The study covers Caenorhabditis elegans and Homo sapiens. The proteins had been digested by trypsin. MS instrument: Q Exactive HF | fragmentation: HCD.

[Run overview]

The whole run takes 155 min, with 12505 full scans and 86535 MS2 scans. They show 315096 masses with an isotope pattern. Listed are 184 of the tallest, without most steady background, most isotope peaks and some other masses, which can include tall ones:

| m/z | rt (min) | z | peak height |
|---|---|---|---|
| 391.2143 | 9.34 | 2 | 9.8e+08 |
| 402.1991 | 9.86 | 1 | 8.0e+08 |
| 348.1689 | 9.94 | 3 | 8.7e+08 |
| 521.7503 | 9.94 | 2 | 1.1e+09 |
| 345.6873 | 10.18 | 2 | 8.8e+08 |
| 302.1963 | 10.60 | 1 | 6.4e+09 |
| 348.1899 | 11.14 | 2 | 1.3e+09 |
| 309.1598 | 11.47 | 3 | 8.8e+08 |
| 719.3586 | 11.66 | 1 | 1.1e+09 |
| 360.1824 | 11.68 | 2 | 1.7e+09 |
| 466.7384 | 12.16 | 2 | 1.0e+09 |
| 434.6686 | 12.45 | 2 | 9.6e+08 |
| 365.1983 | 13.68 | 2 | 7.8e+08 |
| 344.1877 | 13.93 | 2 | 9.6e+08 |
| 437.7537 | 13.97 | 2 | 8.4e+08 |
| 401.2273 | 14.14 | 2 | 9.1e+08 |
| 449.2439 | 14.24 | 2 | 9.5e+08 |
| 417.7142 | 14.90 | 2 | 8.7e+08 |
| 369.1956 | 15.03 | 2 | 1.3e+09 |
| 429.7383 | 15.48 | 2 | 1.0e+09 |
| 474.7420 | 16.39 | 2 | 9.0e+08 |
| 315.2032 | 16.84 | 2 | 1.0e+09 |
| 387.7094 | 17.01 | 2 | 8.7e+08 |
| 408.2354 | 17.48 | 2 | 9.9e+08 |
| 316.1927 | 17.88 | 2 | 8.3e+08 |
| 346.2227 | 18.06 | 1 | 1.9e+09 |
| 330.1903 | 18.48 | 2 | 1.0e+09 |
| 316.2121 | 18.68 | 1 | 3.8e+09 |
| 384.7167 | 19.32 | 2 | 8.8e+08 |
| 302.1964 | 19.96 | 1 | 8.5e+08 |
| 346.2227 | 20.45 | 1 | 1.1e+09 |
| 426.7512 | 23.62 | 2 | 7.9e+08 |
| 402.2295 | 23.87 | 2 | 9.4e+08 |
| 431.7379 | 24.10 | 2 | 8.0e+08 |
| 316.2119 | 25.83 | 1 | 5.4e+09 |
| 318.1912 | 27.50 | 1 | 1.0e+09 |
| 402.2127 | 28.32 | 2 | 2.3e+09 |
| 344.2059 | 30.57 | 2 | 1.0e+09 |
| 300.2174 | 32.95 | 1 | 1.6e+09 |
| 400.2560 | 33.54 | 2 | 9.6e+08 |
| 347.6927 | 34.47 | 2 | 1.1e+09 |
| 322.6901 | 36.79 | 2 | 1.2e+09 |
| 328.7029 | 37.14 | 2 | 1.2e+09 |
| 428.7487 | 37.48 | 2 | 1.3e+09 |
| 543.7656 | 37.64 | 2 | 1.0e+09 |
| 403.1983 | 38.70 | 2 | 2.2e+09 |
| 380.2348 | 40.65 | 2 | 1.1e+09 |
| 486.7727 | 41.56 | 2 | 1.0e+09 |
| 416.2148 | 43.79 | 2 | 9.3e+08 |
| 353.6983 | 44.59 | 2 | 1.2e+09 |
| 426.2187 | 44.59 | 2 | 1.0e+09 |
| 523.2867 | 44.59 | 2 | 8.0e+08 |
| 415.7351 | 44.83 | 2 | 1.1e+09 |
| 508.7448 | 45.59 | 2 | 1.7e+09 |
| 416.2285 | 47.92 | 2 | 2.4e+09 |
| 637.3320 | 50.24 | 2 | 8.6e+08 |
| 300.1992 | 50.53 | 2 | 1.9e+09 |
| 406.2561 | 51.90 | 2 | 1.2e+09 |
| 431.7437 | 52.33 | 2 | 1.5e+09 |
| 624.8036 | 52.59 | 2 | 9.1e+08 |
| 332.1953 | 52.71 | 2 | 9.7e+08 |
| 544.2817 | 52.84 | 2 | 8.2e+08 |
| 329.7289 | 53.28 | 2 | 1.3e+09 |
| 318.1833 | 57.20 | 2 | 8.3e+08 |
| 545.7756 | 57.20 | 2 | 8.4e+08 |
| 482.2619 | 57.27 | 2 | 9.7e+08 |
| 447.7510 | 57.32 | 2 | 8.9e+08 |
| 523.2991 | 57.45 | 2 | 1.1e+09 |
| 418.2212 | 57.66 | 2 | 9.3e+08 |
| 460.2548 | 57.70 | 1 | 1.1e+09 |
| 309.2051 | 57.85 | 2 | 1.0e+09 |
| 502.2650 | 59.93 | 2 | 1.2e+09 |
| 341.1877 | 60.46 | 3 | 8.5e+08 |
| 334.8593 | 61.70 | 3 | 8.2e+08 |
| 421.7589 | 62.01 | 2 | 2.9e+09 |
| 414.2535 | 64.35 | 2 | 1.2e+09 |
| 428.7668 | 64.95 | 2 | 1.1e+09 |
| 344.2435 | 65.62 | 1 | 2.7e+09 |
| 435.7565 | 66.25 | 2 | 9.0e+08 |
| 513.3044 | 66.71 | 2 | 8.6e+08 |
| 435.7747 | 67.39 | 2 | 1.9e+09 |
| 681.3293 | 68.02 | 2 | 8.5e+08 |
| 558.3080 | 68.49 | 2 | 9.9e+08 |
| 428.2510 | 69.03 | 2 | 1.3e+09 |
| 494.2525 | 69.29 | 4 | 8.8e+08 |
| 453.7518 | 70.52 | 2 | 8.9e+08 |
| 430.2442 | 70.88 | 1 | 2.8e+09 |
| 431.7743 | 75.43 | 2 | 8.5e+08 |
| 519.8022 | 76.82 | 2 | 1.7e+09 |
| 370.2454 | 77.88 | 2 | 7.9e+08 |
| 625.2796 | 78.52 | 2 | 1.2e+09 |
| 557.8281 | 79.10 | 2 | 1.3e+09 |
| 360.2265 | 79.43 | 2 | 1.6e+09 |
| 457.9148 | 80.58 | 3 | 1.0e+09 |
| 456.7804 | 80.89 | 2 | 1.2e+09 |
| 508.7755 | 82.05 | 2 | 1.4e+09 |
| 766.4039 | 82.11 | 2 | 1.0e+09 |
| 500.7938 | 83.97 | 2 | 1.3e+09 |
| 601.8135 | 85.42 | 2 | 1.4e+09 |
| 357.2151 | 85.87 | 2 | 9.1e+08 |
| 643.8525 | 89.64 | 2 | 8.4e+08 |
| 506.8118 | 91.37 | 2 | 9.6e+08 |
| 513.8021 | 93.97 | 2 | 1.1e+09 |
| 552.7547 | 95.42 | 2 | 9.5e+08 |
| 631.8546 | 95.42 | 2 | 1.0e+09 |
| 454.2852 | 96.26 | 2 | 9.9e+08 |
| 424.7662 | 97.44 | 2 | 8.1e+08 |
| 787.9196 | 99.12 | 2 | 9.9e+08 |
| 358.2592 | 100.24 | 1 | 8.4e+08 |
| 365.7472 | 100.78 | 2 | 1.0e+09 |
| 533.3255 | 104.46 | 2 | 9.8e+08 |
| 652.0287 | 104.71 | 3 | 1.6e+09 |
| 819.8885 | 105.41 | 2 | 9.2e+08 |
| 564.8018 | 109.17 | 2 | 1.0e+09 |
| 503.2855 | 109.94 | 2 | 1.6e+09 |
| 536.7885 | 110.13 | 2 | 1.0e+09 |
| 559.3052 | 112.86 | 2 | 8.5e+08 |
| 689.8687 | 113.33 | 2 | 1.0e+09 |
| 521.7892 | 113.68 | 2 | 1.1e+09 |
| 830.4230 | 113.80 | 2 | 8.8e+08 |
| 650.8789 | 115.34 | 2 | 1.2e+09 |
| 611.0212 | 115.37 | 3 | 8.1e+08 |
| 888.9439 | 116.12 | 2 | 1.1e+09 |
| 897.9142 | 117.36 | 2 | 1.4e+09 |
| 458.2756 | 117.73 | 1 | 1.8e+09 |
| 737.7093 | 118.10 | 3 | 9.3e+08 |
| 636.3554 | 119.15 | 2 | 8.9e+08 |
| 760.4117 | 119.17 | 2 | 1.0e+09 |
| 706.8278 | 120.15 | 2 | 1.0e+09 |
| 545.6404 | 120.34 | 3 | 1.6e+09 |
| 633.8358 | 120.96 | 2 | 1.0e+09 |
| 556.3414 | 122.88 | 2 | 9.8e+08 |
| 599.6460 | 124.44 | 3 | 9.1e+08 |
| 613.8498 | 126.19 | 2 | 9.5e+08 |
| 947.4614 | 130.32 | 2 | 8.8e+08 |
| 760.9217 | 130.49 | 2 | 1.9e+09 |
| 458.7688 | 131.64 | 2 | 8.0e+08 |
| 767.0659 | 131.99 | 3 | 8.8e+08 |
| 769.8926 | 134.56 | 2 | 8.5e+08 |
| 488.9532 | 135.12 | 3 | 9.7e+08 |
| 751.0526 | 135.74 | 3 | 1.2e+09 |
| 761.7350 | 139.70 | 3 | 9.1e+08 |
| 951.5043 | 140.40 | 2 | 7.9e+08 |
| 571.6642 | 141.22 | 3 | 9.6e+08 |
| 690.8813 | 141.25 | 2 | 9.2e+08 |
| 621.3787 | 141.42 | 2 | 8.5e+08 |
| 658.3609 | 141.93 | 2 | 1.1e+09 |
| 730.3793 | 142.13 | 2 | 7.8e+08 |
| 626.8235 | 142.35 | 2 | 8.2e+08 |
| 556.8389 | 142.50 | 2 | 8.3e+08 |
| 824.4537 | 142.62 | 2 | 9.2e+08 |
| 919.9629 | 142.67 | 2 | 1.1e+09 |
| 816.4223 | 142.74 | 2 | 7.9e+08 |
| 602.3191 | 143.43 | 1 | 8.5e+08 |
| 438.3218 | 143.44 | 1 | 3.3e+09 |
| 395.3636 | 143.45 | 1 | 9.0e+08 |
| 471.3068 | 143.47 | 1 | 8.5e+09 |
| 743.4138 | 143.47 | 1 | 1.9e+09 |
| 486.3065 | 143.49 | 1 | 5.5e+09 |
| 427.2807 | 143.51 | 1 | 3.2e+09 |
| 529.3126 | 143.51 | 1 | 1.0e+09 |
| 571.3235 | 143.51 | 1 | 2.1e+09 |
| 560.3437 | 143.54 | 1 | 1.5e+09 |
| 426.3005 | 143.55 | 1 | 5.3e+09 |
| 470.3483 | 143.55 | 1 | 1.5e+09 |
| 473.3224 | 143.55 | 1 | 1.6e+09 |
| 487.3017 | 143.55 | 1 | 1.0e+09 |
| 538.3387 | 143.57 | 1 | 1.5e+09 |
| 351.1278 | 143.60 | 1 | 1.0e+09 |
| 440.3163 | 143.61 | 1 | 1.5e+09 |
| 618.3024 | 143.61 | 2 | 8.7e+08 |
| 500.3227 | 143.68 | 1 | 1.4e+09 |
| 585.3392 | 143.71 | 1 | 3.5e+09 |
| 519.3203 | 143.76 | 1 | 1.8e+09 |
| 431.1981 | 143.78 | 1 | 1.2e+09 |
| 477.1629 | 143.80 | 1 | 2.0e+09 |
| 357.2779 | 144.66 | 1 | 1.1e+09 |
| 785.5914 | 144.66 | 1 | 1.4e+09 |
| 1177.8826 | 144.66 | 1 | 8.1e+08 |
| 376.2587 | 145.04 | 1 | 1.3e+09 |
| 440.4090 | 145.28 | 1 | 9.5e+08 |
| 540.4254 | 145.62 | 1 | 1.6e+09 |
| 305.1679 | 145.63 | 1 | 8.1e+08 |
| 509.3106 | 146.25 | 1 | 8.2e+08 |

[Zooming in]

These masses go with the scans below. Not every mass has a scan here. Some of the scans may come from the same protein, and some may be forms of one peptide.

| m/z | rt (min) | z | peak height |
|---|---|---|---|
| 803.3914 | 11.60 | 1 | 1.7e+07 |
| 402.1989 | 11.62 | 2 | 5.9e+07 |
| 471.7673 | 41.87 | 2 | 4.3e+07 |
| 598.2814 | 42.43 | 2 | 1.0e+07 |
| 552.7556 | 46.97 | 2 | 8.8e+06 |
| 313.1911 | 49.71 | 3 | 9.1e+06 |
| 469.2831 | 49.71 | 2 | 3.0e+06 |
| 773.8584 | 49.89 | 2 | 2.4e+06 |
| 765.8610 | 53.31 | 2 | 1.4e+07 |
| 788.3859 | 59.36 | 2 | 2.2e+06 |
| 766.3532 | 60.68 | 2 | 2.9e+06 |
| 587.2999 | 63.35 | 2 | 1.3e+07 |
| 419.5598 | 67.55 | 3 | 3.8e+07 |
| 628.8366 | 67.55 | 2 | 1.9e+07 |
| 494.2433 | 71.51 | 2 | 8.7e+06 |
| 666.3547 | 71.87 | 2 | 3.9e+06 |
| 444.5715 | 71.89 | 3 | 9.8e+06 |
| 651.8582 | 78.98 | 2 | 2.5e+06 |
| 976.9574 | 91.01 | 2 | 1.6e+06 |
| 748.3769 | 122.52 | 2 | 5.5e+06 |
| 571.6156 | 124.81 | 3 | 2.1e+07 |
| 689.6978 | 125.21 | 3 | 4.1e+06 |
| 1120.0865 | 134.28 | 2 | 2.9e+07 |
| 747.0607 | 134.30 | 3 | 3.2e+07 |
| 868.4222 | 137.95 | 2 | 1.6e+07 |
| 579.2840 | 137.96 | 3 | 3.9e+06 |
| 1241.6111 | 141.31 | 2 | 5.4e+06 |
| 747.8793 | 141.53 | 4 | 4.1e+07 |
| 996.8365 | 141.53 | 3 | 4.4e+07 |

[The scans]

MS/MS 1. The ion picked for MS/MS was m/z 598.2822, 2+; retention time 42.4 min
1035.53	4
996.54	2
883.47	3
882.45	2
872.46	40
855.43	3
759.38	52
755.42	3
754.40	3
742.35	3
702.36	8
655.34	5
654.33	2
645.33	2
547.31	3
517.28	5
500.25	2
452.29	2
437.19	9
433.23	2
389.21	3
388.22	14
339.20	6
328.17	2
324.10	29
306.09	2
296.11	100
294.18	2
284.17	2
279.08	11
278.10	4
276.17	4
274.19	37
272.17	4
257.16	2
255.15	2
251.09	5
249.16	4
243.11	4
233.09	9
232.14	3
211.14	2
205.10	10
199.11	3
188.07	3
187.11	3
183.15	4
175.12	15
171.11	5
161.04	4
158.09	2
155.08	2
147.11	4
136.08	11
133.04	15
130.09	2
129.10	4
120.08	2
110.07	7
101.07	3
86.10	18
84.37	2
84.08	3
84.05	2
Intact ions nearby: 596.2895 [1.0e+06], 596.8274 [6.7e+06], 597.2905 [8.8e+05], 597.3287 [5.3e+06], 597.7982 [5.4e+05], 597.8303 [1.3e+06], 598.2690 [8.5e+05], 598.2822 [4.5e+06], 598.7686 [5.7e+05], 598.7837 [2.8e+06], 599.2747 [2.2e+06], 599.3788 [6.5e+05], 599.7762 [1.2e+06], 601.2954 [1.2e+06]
ID: C(cam)YLGGQQDVR
Conf.: 99%
Protein: SAM50-like protein gop-3 (gop-3, P46576)
Marked peaks: imm(Q-NH3) (84.05), imm(L/I) (86.10), imm(Q) (101.07), a1 (133.04), imm(Y) (136.08), y1-NH3 (158.09), int. LG (171.11), y1 (175.12), int. GGQ (243.11), y2-NH3 (257.16), y2 (274.19), a2 (296.11), b2-H2O (306.09), b2 (324.10), y3 (389.21), b3 (437.19), y4-NH3 (500.25), y4 (517.28), y5 (645.33), y6 (702.36), y7-NH3 (742.35), y7 (759.38), y8-NH3 (855.43), y8 (872.46), y9 (1035.53)

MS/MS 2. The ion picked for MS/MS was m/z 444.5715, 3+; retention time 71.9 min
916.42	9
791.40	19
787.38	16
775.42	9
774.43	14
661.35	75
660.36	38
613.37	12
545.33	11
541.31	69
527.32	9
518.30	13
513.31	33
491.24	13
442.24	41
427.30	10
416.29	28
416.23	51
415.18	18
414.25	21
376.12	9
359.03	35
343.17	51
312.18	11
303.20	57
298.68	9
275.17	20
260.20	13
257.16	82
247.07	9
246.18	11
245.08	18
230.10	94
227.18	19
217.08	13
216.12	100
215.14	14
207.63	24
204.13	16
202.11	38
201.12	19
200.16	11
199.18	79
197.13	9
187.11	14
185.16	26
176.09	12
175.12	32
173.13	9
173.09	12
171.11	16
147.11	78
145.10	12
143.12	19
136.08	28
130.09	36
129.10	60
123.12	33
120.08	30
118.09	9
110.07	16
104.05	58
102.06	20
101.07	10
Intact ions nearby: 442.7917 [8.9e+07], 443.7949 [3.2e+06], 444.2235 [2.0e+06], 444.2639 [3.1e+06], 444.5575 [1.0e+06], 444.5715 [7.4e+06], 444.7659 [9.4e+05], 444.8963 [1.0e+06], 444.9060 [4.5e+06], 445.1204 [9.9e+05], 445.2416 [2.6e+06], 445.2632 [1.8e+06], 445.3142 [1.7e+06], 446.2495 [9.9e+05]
ID: ADRVVMDEIGVK
Conf.: 99%
Protein: Signal peptidase complex subunit 3 (spcs-3, P34525)
Marked peaks: imm(E) (102.06), imm(M) (104.05), y1-H2O (129.10), y1-NH3 (130.09), y1 (147.11), y2 (246.18), y3 (303.20), b3 (343.17), int. MDE (376.12), a4 (414.25), int. DEIG (415.18), y4 (416.29), b4 (442.24), a5 (513.31), y5-H2O (527.32), b5 (541.31), y5 (545.33), y6 (660.36), b7 (787.38), y7 (791.40), b8 (916.42)

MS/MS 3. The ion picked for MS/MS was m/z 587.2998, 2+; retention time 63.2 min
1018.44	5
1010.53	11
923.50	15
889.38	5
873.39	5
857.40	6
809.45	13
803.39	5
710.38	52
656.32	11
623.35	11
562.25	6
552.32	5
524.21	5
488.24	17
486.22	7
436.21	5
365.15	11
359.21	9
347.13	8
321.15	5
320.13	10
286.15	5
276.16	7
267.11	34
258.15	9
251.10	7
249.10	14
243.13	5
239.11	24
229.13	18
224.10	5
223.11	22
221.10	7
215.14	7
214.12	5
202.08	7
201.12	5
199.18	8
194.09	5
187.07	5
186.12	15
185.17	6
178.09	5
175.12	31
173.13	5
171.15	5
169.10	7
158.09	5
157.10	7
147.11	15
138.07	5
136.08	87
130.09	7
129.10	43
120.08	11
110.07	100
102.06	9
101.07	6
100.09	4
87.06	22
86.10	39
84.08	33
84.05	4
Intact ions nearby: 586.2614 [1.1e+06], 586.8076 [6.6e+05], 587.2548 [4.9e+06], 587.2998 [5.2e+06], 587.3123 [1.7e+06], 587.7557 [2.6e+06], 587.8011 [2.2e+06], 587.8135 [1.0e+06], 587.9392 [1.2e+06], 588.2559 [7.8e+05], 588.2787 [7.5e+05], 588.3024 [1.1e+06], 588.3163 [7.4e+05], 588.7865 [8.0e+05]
ID: YSNVSATLYR
Conf.: 99%
Protein: SAM50-like protein gop-3 (gop-3, P46576)
Marked peaks: imm(L/I) (86.10), imm(N) (87.06), imm(Y) (136.08), y1-NH3 (158.09), y1 (175.12), a2 (223.11), b2 (251.10), int. VSA (258.15), y2-NH3 (321.15), b3-H2O (347.13), b3 (365.15), y4 (552.32), y5 (623.35), y6 (710.38), y7 (809.45), y8 (923.50), y9 (1010.53)

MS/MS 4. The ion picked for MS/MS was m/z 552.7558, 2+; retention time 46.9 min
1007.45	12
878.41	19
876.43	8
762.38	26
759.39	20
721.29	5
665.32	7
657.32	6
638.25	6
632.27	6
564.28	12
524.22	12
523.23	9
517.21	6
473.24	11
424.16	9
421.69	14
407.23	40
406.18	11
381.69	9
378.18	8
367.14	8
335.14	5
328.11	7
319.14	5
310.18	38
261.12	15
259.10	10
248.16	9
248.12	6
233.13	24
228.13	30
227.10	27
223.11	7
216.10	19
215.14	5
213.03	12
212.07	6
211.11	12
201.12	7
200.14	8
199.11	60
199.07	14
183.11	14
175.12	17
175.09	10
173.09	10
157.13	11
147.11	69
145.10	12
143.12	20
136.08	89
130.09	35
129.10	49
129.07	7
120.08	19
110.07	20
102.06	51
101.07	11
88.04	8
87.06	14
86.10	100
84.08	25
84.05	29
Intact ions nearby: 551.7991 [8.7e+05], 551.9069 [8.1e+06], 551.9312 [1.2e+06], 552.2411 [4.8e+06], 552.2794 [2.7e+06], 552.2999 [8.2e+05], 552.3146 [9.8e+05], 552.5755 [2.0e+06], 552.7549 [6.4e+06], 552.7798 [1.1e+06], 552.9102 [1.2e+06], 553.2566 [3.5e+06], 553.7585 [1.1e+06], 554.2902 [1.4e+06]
ID: PESGNFYYK
Conf.: 99%
Protein: Papilin (mig-6, O76840)
Marked peaks: imm(E-H2O) (84.05), imm(K-NH3) (84.08), imm(N) (87.06), imm(E) (102.06), imm(F) (120.08), y1-H2O (129.10), y1-NH3 (130.09), imm(Y) (136.08), y1 (147.11), a2 (199.11), b2 (227.10), int. SGN (259.10), y2 (310.18), int. GNF (319.14), int. SGNF (406.18), y3 (473.24), b6 (632.27), y7 (878.41), y8 (1007.45)

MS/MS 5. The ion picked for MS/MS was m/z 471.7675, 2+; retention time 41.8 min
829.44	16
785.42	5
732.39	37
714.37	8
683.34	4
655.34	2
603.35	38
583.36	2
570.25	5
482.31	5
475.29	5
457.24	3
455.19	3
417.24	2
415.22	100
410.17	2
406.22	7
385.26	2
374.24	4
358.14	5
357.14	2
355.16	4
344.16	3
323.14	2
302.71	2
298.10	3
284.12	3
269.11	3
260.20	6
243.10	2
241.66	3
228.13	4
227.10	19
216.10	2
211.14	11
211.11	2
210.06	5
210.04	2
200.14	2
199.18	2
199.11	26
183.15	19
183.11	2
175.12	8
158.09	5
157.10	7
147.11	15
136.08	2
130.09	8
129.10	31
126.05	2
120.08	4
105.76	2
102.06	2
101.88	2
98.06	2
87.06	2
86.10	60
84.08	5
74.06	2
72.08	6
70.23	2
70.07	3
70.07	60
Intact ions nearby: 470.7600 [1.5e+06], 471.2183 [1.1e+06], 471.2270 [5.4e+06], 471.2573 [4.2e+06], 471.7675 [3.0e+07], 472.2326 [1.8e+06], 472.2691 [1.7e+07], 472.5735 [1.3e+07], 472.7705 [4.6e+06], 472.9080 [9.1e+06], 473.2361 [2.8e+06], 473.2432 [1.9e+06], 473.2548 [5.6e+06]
ID: LPEGATNIK
Conf.: 99%
Protein: Papilin (mig-6, O76840)
Marked peaks: imm(P) (70.07), imm(T) (74.06), imm(K-NH3) (84.08), imm(L/I) (86.10), imm(N) (87.06), imm(E) (102.06), y1-H2O (129.10), y1-NH3 (130.09), y1 (147.11), a2 (183.15), int. PE-CO (199.11), int. NI-CO (200.14), b2 (211.14), int. TN (216.10), int. PE (227.10), int. NI (228.13), y2 (260.20), int. PEG (284.12), int. GATN (344.16), int. PEGA (355.16), y3 (374.24), y8-H2O++ (406.22), y8++ (415.22), y4 (475.29), int. PEGATN (570.25), y6 (603.35), a7 (655.34), b7 (683.34), y7-H2O (714.37), y7 (732.39), y8 (829.44)

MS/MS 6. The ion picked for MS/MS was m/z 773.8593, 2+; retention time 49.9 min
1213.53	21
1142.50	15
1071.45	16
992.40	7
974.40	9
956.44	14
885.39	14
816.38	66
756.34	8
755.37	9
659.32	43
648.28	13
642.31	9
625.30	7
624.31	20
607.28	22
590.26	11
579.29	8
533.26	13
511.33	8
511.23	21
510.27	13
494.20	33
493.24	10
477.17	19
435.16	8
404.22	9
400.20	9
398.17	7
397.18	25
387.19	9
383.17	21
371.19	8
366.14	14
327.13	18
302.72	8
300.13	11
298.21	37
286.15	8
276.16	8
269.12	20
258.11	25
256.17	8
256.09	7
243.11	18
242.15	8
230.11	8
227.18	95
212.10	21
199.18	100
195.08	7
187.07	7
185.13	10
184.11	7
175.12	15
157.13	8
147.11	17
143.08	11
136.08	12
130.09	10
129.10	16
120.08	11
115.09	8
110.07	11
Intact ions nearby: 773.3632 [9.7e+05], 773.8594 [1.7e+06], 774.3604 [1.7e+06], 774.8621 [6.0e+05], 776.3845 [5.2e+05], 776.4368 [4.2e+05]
ID: LLAADAC(cam)P(ox)ADEQEK
Conf.: 45%
Next best: something unlisted - 55%
Protein: Papilin (mig-6, O76840), if the peptide is right
Marked peaks: y1-H2O (129.10), y1-NH3 (130.09), y1 (147.11), a2 (199.18), b2 (227.18), int. LAA (256.17), int. AAD (258.11), y2 (276.16), b3 (298.21), int. LAAD (371.19), y3-NH3 (387.19), y3 (404.22), y4 (533.26), y5 (648.28), y8-H2O (974.40), y8 (992.40)

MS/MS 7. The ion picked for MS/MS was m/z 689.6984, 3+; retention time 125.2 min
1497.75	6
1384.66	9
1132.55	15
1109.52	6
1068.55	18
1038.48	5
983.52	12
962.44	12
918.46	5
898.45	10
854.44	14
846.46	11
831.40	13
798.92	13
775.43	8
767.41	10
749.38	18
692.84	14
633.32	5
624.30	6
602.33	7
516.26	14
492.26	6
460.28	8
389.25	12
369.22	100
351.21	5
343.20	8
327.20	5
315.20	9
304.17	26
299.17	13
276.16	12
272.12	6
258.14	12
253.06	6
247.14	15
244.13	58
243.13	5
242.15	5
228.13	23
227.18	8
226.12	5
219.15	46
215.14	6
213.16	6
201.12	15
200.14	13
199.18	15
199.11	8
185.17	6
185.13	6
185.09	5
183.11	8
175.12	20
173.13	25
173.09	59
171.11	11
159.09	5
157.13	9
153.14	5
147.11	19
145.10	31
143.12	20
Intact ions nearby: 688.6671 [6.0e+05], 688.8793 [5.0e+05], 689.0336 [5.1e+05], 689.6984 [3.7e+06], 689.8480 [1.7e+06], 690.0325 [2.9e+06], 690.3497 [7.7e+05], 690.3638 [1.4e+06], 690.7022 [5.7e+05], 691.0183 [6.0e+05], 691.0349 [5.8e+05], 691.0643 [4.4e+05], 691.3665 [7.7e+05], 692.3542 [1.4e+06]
ID: TAAVQVLSDAQHASEVALEK
Conf.: 99%
Protein: Peptidase_M16 domain-containing protein (ucr-2.1, G5EDD1)
Marked peaks: a2 (145.10), y1 (147.11), b2 (173.09), b3-H2O (226.12), int. AAV (242.15), b3 (244.13), y2-H2O (258.14), y2 (276.16), int. AVQ (299.17), a4 (315.20), int. VQV (327.20), b4 (343.20), y4 (460.28), y9++ (492.26), y13++ (692.84), y14++ (749.38), y7 (775.43), y15++ (798.92), b17-NH3++ (831.40), y8 (846.46), y16-NH3++ (854.44), y9 (983.52), y14 (1497.75)

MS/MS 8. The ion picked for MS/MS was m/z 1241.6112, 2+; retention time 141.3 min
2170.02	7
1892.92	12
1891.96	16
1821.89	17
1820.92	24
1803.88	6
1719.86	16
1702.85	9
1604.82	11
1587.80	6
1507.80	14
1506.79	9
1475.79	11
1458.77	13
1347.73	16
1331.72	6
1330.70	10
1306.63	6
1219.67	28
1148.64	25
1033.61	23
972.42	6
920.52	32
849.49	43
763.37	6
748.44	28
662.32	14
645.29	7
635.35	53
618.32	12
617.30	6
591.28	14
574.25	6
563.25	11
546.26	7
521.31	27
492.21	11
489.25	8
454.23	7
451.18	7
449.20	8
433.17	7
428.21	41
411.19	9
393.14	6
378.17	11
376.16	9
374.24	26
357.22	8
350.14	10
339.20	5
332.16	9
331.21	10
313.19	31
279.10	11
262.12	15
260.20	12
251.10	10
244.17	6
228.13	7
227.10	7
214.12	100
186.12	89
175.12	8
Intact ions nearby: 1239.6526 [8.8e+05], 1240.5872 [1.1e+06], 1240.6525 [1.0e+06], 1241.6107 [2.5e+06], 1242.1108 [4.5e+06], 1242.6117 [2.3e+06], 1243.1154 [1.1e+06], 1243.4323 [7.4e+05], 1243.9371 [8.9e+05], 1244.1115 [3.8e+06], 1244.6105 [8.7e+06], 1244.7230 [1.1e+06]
ID: NVVDYATDEQQADLATLNFNLK
Conf.: 99%
Protein: Signal peptidase complex subunit 3 (spcs-3, P34525)
Marked peaks: a2 (186.12), b2 (214.12), int. LN (228.13), int. DY-CO (251.10), y2 (260.20), int. NF (262.12), int. DY (279.10), b3 (313.19), int. DYA (350.14), y3-NH3 (357.22), y3 (374.24), int. NFN (376.16), int. VDY (378.17), b4-NH3 (411.19), b4 (428.21), int. VDYA (449.20), int. DYAT (451.18), int. LNFN (489.25), y4 (521.31), b5-NH3 (574.25), b5 (591.28), y5-NH3 (618.32), y5 (635.35), b6-NH3 (645.29), b6 (662.32), y6 (748.44), b7 (763.37), y7 (849.49), y8 (920.52), y9 (1033.61), y10 (1148.64), y11 (1219.67), y12-NH3 (1330.70), y12 (1347.73), y13-NH3 (1458.77), y13 (1475.79), y14-NH3 (1587.80), y14 (1604.82), y15 (1719.86), y16-NH3 (1803.88), y16 (1820.92), y17 (1891.96), y19 (2170.02)

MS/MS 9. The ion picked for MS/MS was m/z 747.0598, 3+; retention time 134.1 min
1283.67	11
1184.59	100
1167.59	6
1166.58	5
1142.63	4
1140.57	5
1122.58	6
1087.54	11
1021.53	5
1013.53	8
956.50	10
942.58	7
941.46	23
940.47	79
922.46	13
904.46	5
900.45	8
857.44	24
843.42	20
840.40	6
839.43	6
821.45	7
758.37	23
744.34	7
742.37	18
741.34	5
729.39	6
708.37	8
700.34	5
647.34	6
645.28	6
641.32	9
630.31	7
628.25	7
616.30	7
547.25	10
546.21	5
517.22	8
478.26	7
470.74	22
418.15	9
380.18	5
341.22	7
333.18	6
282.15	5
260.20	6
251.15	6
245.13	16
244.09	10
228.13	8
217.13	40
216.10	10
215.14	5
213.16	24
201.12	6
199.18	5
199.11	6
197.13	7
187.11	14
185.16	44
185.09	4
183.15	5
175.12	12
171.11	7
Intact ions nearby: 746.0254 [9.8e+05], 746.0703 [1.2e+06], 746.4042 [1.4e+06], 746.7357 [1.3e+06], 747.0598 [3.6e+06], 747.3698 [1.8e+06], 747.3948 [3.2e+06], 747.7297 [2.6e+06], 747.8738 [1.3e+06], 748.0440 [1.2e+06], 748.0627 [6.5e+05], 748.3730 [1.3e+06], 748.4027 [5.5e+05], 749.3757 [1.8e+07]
ID: LVQSSDQVVVPFPTTYTTTR
Conf.: 99%
Protein: Signal peptidase complex subunit 3 (spcs-3, P34525)
Marked peaks: int. PT-CO (171.11), y1 (175.12), a2 (185.16), int. VP (197.13), int. PT (199.11), b2 (213.16), int. QS (216.10), int. PF-CO (217.13), int. VQ (228.13), int. DQ (244.09), int. PF (245.13), b3 (341.22), int. QSSD (418.15), y8++ (470.74), y4 (478.26), b6 (630.31), y5 (641.32), b7-NH3 (741.34), y6 (742.37), b7 (758.37), b8-H2O (839.43), b8-NH3 (840.40), y7 (843.42), b8 (857.44), y8-H2O (922.46), y8 (940.47), y17-NH3++ (941.46), b9 (956.50), y9 (1087.54), y10-H2O (1166.58), y10-H2O 13C (1167.59), y10 (1184.59), y11 (1283.67)

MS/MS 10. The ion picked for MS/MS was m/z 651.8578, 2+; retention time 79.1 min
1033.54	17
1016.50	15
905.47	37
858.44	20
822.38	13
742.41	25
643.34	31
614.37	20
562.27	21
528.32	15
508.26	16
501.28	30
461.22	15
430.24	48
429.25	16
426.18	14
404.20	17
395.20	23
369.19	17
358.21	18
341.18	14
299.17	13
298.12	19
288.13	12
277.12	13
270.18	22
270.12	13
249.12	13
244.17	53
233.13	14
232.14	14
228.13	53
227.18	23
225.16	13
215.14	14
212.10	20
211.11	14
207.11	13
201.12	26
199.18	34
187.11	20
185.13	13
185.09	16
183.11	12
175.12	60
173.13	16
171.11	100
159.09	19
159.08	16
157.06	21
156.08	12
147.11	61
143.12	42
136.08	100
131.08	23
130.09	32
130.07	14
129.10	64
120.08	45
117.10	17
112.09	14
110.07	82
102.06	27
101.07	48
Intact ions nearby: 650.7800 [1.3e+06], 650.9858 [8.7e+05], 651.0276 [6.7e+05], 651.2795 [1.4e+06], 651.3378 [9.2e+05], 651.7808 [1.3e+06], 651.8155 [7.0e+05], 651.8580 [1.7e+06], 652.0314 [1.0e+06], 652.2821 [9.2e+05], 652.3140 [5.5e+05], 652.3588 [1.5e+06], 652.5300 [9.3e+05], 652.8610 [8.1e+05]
ID: VAVQYVDVANPK
Conf.: 99%
Protein: mRNA export factor rae-1 (rae-1, Q93454)
Marked peaks: imm(Q) (101.07), y1-H2O (129.10), y1-NH3 (130.09), imm(Y) (136.08), a2 (143.12), y1 (147.11), b2 (171.11), y2 (244.17), b3 (270.18), int. AVQ (299.17), y3-NH3 (341.18), y3 (358.21), y4 (429.25), y9-H2O++ (508.26), y5 (528.32), y6 (643.34), y7 (742.41), y8 (905.47), y9-NH3 (1016.50), y9 (1033.54)

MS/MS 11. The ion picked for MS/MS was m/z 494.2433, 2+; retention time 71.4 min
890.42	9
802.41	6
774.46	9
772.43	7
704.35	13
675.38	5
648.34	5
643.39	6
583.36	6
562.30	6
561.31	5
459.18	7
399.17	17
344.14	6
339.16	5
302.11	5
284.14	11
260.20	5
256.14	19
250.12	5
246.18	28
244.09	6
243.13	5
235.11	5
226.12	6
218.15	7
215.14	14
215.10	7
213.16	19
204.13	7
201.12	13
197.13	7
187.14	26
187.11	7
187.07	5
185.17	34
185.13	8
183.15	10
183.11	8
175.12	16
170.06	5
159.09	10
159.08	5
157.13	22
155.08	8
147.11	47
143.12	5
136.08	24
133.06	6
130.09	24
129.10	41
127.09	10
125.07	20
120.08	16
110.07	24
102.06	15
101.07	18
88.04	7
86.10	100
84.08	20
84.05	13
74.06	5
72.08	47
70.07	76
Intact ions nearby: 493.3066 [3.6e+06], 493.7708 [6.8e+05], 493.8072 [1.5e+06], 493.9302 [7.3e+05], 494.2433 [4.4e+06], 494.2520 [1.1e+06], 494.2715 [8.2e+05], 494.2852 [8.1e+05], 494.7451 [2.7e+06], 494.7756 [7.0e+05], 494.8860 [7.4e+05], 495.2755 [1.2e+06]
ID: PWDVEDVK
Conf.: 98%
Protein: Peptidase_M16 domain-containing protein (ucr-2.1, G5EDD1)
Marked peaks: imm(P) (70.07), imm(V) (72.08), imm(E-H2O) (84.05), imm(K-NH3) (84.08), imm(D) (88.04), imm(E) (102.06), y1-H2O (129.10), y1-NH3 (130.09), y1 (147.11), imm(W) (159.09), y2 (246.18), a2 (256.14), b2 (284.14), int. DVE (344.14), b3 (399.17), int. DVED (459.18), y6 (704.35), y7 (890.42)

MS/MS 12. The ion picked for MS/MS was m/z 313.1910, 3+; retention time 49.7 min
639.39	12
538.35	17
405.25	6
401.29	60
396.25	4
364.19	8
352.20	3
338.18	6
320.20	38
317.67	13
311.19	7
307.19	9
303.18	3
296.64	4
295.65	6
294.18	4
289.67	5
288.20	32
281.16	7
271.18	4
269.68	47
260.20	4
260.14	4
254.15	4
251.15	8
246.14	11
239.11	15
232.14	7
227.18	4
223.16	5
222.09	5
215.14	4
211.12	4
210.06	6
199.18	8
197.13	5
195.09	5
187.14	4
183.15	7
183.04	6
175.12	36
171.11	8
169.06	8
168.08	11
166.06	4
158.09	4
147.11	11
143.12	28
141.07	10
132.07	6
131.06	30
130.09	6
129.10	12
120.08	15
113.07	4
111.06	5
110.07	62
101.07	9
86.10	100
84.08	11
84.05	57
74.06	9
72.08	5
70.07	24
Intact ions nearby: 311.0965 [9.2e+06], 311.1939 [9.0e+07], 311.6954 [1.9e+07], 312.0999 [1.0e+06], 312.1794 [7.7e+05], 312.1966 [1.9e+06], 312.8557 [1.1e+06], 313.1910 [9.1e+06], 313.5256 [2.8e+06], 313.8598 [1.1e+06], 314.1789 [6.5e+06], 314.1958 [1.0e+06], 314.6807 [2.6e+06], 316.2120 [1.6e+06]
ID: QGLTHLIR
Conf.: 99%
Protein: Peptidase_M16 domain-containing protein (ucr-2.1, G5EDD1)
Marked peaks: imm(T) (74.06), imm(Q-NH3) (84.05), imm(L/I) (86.10), a1 (101.07), imm(H) (110.07), int. GL-CO (143.12), a2 (158.09), b2-H2O (168.08), b2-NH3 (169.06), int. GL (171.11), y1 (175.12), int. LT-CO (187.14), int. LT-H2O (197.13), int. LI-CO (199.18), int. TH-CO (211.12), int. LT (215.14), int. HL-CO (223.16), int. LI (227.18), int. TH (239.11), int. HL (251.15), b5-H2O++ (260.14), y4++ (269.68), a3 (271.18), b3-H2O (281.16), y2 (288.20), precursor-H2O+++ (307.19), y5-H2O++ (311.19), y5++ (320.20), int. LTH (352.20), y7-H2O++ (396.25), y3 (401.29), y7++ (405.25), y4 (538.35), y5 (639.39)

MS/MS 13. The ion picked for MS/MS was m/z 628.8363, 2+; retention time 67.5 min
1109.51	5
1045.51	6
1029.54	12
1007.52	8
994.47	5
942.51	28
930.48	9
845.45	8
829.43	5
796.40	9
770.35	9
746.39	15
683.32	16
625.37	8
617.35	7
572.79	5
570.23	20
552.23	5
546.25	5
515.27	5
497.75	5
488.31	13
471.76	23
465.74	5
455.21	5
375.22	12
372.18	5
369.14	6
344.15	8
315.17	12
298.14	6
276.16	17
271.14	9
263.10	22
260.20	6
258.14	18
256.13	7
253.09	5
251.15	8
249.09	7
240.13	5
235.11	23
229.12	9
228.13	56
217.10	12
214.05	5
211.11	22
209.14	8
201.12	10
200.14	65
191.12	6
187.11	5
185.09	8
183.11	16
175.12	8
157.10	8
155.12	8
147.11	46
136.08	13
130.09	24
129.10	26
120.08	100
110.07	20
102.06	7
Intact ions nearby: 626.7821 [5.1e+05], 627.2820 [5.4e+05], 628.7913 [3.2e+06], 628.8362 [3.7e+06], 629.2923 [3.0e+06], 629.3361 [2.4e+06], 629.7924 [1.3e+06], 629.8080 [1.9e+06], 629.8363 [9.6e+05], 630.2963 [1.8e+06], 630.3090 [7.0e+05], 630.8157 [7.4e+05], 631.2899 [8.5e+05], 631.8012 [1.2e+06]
ID: NLSPGYHDIIK
Conf.: 99%
Protein: Papilin (mig-6, O76840)
Marked peaks: imm(H) (110.07), y1-H2O (129.10), y1-NH3 (130.09), imm(Y) (136.08), y1 (147.11), int. SP-CO (157.10), int. LS-H2O (183.11), int. SP (185.09), a2 (200.14), int. LS (201.12), b2-NH3 (211.11), b2 (228.13), int. DI (229.12), int. HD (253.09), y2 (260.20), b3-NH3 (298.14), b3 (315.17), y8++ (471.76), y4 (488.31), y9++ (515.27), int. PGYHD (570.23), y5 (625.37), int. PGYHDI (683.32), y7 (845.45), y8 (942.51), y9 (1029.54)

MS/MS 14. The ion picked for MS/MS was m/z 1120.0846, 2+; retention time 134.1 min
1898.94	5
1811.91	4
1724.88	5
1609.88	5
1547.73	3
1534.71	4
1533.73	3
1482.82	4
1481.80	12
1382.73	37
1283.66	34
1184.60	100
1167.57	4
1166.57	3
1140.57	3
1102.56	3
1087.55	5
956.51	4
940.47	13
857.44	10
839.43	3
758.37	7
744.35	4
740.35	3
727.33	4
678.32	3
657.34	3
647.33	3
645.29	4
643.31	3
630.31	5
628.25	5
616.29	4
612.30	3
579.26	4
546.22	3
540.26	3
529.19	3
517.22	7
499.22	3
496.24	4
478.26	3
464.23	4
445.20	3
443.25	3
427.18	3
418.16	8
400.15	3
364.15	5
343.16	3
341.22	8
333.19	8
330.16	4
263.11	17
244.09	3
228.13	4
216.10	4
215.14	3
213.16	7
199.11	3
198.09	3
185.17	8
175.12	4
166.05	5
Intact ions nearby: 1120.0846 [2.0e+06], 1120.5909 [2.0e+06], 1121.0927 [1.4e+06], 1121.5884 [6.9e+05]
The same neutral mass as scan 9, in a different charge state and at about the same time. The peaks in common include scan 9's b8, b9, y1, y4, y8, y9, y10 and y11.
ID: LVQSSDQVVVPFPTTYTTTR
Conf.: 99%
Protein: Signal peptidase complex subunit 3 (spcs-3, P34525)
Marked peaks: y1 (175.12), a2 (185.17), int. QS-H2O (198.09), int. PT (199.11), b2 (213.16), int. QS (216.10), int. VQ (228.13), int. DQ (244.09), b3 (341.22), int. DQV (343.16), int. QSSD (418.16), y4 (478.26), b6-H2O (612.30), b6 (630.31), b7-H2O (740.35), b7 (758.37), b8-H2O (839.43), b8 (857.44), y8 (940.47), b9 (956.51), y9 (1087.55), y10-H2O (1166.57), y10-NH3 (1167.57), y10 (1184.60), y11 (1283.66), y12 (1382.73), y13 (1481.80), y14 (1609.88), y15 (1724.88), y16 (1811.91), y17 (1898.94)

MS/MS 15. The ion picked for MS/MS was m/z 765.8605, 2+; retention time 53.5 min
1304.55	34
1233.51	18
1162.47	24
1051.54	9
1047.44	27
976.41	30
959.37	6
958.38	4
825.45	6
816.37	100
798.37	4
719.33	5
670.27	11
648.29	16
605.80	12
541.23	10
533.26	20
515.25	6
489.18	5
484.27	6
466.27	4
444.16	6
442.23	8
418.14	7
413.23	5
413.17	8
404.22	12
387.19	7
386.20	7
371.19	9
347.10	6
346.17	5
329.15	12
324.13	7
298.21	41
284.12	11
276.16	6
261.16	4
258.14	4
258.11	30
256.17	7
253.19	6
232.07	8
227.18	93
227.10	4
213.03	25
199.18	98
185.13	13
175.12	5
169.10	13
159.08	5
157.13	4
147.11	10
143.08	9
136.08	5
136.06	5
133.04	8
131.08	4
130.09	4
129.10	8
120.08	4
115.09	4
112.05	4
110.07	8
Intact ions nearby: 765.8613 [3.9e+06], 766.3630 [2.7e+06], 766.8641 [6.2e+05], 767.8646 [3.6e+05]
ID: LLAADAC(cam)PADEQEK
Conf.: 99%
Protein: Papilin (mig-6, O76840)
Marked peaks: int. AA-CO (115.09), y1-H2O (129.10), y1-NH3 (130.09), imm(C(cam)) (133.04), int. AA (143.08), y1 (147.11), int. LA-CO (157.13), int. PA (169.10), int. LA (185.13), a2 (199.18), b2 (227.18), int. AC(cam) (232.07), int. LAA (256.17), int. EQ (258.11), y2-H2O (258.14), y2 (276.16), int. PAD (284.12), b3 (298.21), int. AADA (329.15), int. DAC(cam) (347.10), int. LAAD (371.19), y3-H2O (386.20), y3-NH3 (387.19), y3 (404.22), int. PADE (413.17), int. ADAC(cam) (418.14), int. DAC(cam)P (444.16), b5-H2O (466.27), b5 (484.27), y4-H2O (515.25), y4 (533.26), int. PADEQ (541.23), y5 (648.29), int. PADEQE (670.27), y6 (719.33), y7-H2O (798.37), y7 (816.37), y8-NH3 (959.37), y8 (976.41), y9 (1047.44), y10 (1162.47), y11 (1233.51), y12 (1304.55)

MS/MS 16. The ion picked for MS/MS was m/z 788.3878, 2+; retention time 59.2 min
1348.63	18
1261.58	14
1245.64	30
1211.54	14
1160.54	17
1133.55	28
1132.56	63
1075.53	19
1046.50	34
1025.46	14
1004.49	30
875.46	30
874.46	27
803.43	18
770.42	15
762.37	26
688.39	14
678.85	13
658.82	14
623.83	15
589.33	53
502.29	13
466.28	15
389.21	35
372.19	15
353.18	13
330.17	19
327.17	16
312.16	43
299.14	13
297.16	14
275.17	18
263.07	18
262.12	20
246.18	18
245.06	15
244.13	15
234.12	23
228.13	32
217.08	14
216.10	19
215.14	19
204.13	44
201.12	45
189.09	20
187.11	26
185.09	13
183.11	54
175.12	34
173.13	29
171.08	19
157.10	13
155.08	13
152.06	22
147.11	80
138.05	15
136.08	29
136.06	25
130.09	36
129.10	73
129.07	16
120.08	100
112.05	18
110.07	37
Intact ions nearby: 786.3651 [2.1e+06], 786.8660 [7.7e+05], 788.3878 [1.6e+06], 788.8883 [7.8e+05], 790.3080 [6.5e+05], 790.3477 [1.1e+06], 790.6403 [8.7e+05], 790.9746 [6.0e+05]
ID: AGVSTNGDADVSLNAGK
Conf.: 99%
Protein: SAM50-like protein gop-3 (gop-3, P46576)
Marked peaks: b2 (129.07), y1-H2O (129.10), y1-NH3 (130.09), y1 (147.11), y2-NH3 (187.11), y2 (204.13), b3 (228.13), int. GVS (244.13), y3 (275.17), b4-H2O (297.16), y4-NH3 (372.19), y4 (389.21), y5 (502.29), y6 (589.33), y7 (688.39), y8 (803.43), y9 (874.46), y9 13C (875.46), y11 (1046.50), y12 (1160.54), y14 (1348.63)

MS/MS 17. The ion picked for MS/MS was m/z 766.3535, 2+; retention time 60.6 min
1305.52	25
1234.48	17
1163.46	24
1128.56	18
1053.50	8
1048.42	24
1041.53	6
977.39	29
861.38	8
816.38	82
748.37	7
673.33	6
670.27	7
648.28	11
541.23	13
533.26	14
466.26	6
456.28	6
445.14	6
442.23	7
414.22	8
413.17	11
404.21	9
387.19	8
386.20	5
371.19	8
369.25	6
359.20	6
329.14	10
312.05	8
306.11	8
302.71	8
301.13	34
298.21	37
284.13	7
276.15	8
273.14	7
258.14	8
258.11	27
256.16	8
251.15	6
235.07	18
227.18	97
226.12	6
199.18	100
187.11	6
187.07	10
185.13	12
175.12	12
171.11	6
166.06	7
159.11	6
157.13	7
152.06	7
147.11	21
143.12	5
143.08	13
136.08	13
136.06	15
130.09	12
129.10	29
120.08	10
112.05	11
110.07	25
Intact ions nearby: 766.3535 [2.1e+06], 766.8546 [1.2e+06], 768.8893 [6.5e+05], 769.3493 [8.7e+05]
ID: unassigned

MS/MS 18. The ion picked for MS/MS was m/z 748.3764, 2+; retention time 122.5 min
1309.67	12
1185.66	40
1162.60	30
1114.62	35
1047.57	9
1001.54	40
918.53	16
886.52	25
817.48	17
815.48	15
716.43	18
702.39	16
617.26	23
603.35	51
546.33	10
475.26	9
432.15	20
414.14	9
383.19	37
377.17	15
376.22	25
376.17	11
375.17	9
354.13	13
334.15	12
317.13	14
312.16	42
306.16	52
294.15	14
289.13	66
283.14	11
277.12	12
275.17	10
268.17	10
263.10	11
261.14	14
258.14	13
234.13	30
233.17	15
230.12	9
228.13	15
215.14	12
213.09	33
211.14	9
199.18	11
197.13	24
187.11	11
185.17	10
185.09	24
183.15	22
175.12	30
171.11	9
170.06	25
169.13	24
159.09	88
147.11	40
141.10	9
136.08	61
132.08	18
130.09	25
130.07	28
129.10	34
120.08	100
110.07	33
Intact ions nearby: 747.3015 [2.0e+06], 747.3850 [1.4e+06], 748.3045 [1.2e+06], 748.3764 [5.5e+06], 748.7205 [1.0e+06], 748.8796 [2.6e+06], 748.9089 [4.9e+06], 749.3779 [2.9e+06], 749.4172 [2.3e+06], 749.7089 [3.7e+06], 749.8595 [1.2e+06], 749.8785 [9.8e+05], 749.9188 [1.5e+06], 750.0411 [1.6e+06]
ID: WFDETTIGGLTQK
Conf.: 99%
Protein: Multidrug resistance protein pgp-3 (pgp-3, P34713)
Marked peaks: imm(F) (120.08), y1-H2O (129.10), y1-NH3 (130.09), y1 (147.11), imm(W) (159.09), int. IGG (228.13), y2-NH3 (258.14), y2 (275.17), a2 (306.16), b2 (334.15), y3 (376.22), y5 (546.33), y6 (603.35), y7 (716.43), y8 (817.48), y9 (918.53), y10 (1047.57), y11 (1162.60), y12 (1309.67)

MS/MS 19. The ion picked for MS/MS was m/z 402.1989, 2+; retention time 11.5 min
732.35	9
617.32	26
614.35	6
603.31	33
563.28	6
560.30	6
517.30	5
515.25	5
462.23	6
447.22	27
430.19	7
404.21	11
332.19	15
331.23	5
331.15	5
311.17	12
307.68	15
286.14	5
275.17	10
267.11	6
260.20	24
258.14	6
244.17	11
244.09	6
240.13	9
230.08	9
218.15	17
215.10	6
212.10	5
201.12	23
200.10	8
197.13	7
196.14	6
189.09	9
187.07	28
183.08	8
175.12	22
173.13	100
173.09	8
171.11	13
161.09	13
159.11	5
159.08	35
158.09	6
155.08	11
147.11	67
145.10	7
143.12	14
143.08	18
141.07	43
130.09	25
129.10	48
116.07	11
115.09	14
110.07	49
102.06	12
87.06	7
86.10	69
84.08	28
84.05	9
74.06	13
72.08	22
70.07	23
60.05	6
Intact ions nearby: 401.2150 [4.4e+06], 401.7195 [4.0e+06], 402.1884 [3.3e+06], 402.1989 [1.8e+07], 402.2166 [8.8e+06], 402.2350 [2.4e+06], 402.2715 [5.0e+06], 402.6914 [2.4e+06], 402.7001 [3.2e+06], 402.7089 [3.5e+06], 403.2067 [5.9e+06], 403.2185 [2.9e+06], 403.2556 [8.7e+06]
ID: ADGLDNAK
Conf.: 99%
Protein: Peptidase_M16 domain-containing protein (ucr-2.1, G5EDD1)
Marked peaks: imm(K-NH3) (84.08), imm(L/I) (86.10), imm(N) (87.06), y1-H2O (129.10), y1-NH3 (130.09), y1 (147.11), a2 (159.08), b2 (187.07), y2-NH3 (201.12), y2 (218.15), b3 (244.09), int. DGL (286.14), y3 (332.19), y4-NH3 (430.19), y4 (447.22), y5 (560.30), y6 (617.32), y7 (732.35)

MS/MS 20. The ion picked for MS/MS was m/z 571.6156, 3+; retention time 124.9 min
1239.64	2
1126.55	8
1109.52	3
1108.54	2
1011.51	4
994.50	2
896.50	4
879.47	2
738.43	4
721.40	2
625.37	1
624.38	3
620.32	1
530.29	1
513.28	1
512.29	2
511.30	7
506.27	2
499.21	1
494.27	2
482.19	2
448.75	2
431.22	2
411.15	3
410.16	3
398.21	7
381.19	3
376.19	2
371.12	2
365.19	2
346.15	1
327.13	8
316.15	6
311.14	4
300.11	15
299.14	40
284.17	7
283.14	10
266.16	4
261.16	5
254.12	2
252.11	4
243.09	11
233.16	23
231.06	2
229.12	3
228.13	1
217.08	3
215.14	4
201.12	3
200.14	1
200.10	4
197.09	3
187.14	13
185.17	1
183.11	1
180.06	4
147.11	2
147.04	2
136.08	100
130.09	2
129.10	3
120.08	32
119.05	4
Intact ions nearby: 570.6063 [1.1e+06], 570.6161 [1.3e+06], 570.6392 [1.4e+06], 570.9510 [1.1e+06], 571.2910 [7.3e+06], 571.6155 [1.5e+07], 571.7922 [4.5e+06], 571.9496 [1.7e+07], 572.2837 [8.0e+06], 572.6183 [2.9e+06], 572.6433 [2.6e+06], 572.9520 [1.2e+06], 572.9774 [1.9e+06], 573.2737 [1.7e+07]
ID: YYFLDDGTNLLNHK
Conf.: 99%
Protein: Signal peptidase complex subunit 3 (spcs-3, P34525)
Marked peaks: imm(F) (120.08), y1-H2O (129.10), y1-NH3 (130.09), imm(Y) (136.08), y1 (147.11), int. NL-CO (200.14), int. LD-CO (201.12), int. NL (228.13), int. LD (229.12), int. DD (231.06), int. FL-CO (233.16), int. NH (252.11), int. FL (261.16), y2-H2O (266.16), int. YF-CO (283.14), y2 (284.17), a2 (299.14), int. YF (311.14), b2 (327.13), int. LNH (365.19), int. FLD (376.19), y3-NH3 (381.19), y3 (398.21), y8++ (448.75), y4-NH3 (494.27), y9++ (506.27), y4 (511.30), y11++ (620.32), y5 (624.38), y6-NH3 (721.40), y6 (738.43), y8-NH3 (879.47), y8 (896.50), y9-NH3 (994.50), y9 (1011.51), y10-H2O (1108.54), y10-NH3 (1109.52), y10 (1126.55), y11 (1239.64)

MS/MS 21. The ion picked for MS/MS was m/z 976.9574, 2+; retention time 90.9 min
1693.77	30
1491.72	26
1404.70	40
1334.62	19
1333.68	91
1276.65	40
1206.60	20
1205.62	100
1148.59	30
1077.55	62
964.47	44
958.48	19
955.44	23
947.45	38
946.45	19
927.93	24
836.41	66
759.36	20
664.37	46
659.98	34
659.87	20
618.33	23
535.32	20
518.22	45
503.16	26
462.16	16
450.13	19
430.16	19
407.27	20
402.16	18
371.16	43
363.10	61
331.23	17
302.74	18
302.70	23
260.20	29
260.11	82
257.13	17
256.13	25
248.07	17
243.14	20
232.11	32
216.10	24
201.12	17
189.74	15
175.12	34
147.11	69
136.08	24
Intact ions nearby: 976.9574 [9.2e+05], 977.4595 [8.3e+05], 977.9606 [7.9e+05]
ID: VC(cam)SDSAGAGAIQGDEQFIK
Conf.: 99%
Protein: TLDc domain-containing protein (CELE_Y39A3CL.4, A0A8S4QCF9)
Marked peaks: y1 (147.11), int. SAG (216.10), a2 (232.11), int. C(cam)S (248.07), b2 (260.11), y2 (260.20), int. C(cam)SD (363.10), y3 (407.27), b4 (462.16), y4 (535.32), y5 (664.37), y7 (836.41), y8-H2O (946.45), y8-NH3 (947.45), y8 (964.47), y9 (1077.55), y10 (1148.59), y11 (1205.62), y12 (1276.65), y13 (1333.68), y14 (1404.70), y15 (1491.72), y17 (1693.77)

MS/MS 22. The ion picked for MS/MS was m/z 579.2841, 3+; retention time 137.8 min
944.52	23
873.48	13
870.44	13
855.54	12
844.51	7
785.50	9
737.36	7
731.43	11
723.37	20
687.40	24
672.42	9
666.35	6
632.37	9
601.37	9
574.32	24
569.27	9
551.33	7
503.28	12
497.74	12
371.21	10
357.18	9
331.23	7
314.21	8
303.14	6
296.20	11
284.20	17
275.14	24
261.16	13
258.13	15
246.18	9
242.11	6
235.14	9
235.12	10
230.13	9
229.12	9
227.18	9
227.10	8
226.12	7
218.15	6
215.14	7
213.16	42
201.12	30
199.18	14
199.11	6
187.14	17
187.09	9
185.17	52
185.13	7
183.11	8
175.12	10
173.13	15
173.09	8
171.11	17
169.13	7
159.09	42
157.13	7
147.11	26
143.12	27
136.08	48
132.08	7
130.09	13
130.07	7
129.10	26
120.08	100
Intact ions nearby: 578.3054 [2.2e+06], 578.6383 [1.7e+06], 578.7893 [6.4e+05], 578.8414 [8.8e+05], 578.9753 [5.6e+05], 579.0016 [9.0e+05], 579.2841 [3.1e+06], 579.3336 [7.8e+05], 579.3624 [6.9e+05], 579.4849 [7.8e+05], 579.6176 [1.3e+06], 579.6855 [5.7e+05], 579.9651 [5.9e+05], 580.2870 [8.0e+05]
ID: FAQEYAGVFGDASFVK
Conf.: 90%
Protein: SAM50-like protein gop-3 (gop-3, P46576)
Marked peaks: imm(F) (120.08), y1-H2O (129.10), y1-NH3 (130.09), imm(Y) (136.08), y1 (147.11), y2 (246.18), y5 (551.33), y6 (666.35), y7 (723.37), y8 (870.44)

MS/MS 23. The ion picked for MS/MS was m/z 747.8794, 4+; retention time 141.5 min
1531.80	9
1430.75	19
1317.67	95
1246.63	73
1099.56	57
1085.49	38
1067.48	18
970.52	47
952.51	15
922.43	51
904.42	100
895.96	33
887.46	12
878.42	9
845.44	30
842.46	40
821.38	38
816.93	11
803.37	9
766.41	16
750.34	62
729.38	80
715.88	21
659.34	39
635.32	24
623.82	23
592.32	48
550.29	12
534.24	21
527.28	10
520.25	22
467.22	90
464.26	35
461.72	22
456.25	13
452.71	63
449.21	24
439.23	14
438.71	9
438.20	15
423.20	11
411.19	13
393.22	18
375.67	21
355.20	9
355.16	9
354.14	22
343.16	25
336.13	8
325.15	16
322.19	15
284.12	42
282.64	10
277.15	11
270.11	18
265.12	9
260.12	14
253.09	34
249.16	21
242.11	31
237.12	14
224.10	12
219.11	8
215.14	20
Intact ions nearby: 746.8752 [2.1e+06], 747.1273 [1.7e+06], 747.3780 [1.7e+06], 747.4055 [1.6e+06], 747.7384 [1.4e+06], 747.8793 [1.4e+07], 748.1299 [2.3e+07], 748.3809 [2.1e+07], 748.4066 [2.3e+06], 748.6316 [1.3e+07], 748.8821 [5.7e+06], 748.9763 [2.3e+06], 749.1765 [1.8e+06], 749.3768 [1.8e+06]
ID: HDTLPADATYLTGTTIAFEQLHQAAFR
Conf.: 99%
Protein: Peptidase_M16 domain-containing protein (ucr-2.1, G5EDD1)
Marked peaks: int. TL (215.14), int. AF (219.11), int. TY-CO (237.12), int. TGT-H2O (242.11), int. YL-CO (249.16), b2 (253.09), int. TGT (260.12), int. TY (265.12), int. YL (277.15), b5++ (282.64), int. PAD (284.12), y2 (322.19), b3-H2O (336.13), b3 (354.14), b7++ (375.67), y3 (393.22), b8++ (411.19), a4 (439.23), b4-H2O (449.21), b9-H2O++ (452.71), b9++ (461.72), y4 (464.26), b4 (467.22), b10-H2O++ (534.24), y9++ (550.29), y5 (592.32), y10++ (623.82), b6 (635.32), y11++ (659.34), y12++ (715.88), y6 (729.38), b7 (750.34), y13++ (766.41), b8-H2O (803.37), y14++ (816.93), b8 (821.38), y7 (842.46), y15++ (845.44), y16-NH3++ (887.46), y16++ (895.96), b9-H2O (904.42), b9 (922.43), y17++ (952.51), y8 (970.52), b10-H2O (1067.48), b10 (1085.49), y9 (1099.56), y10 (1246.63), y11 (1317.67), y12 (1430.75), y13 (1531.80)

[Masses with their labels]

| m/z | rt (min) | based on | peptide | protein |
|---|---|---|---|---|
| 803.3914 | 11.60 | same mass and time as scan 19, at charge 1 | ADGLDNAK | ucr-2.1 |
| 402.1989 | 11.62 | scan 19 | ADGLDNAK | ucr-2.1 |
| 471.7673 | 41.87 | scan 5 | LPEGATNIK | mig-6 |
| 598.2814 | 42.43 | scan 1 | C(cam)YLGGQQDVR | gop-3 |
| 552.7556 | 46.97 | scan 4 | PESGNFYYK | mig-6 |
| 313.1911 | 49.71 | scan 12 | QGLTHLIR | ucr-2.1 |
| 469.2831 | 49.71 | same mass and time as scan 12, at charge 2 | QGLTHLIR | ucr-2.1 |
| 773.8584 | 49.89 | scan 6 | LLAADAC(cam)P(ox)ADEQEK (only a guess) | mig-6, if the peptide is right |
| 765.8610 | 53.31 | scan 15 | LLAADAC(cam)PADEQEK | mig-6 |
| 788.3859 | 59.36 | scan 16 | AGVSTNGDADVSLNAGK | gop-3 |
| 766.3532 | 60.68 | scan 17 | unassigned | - |
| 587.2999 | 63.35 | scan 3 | YSNVSATLYR | gop-3 |
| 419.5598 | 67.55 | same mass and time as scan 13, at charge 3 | NLSPGYHDIIK | mig-6 |
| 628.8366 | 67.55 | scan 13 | NLSPGYHDIIK | mig-6 |
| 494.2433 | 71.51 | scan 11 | PWDVEDVK | ucr-2.1 |
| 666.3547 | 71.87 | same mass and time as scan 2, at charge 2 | ADRVVMDEIGVK | spcs-3 |
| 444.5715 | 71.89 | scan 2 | ADRVVMDEIGVK | spcs-3 |
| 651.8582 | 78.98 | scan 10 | VAVQYVDVANPK | rae-1 |
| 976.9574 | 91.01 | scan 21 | VC(cam)SDSAGAGAIQGDEQFIK | TLDc domain-containing protein (A0A8S4QCF9) |
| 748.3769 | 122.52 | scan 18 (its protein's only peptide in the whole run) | WFDETTIGGLTQK | pgp-3 (rests on one peptide) |
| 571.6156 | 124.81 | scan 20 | YYFLDDGTNLLNHK | spcs-3 |
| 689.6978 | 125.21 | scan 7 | TAAVQVLSDAQHASEVALEK | ucr-2.1 |
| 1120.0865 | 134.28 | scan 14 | LVQSSDQVVVPFPTTYTTTR | spcs-3 |
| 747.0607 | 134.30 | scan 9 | LVQSSDQVVVPFPTTYTTTR | spcs-3 |
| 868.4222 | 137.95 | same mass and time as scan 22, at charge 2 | FAQEYAGVFGDASFVK | gop-3 |
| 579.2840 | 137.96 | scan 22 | FAQEYAGVFGDASFVK | gop-3 |
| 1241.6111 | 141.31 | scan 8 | NVVDYATDEQQADLATLNFNLK | spcs-3 |
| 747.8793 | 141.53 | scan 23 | HDTLPADATYLTGTTIAFEQLHQAAFR | ucr-2.1 |
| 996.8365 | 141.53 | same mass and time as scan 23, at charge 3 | HDTLPADATYLTGTTIAFEQLHQAAFR | ucr-2.1 |

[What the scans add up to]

- Scans 1, 3, 16 and 22: 4 peptides of SAM50-like protein gop-3 (gop-3, P46576). These scans cover residues 107-123, 161-170, 258-273 and 313-322 of its 434 residues.
- Scans 2, 8, 9, 14 and 20: 4 peptides of Signal peptidase complex subunit 3 (spcs-3, P34525). These scans cover residues 50-71, 113-124, 127-140 and 159-178 of its 180 residues.
- Scans 4, 5, 13 and 15: 4 peptides of Papilin (mig-6, O76840). These scans cover residues 163-171, 234-253 and 499-512 of its 2167 residues. Scan 6 may belong here too.
- Scans 7, 11, 12, 19 and 23: 5 peptides of Peptidase_M16 domain-containing protein (ucr-2.1, G5EDD1). These scans cover residues 78-85, 148-182, 341-348 and 350-369 of its 424 residues.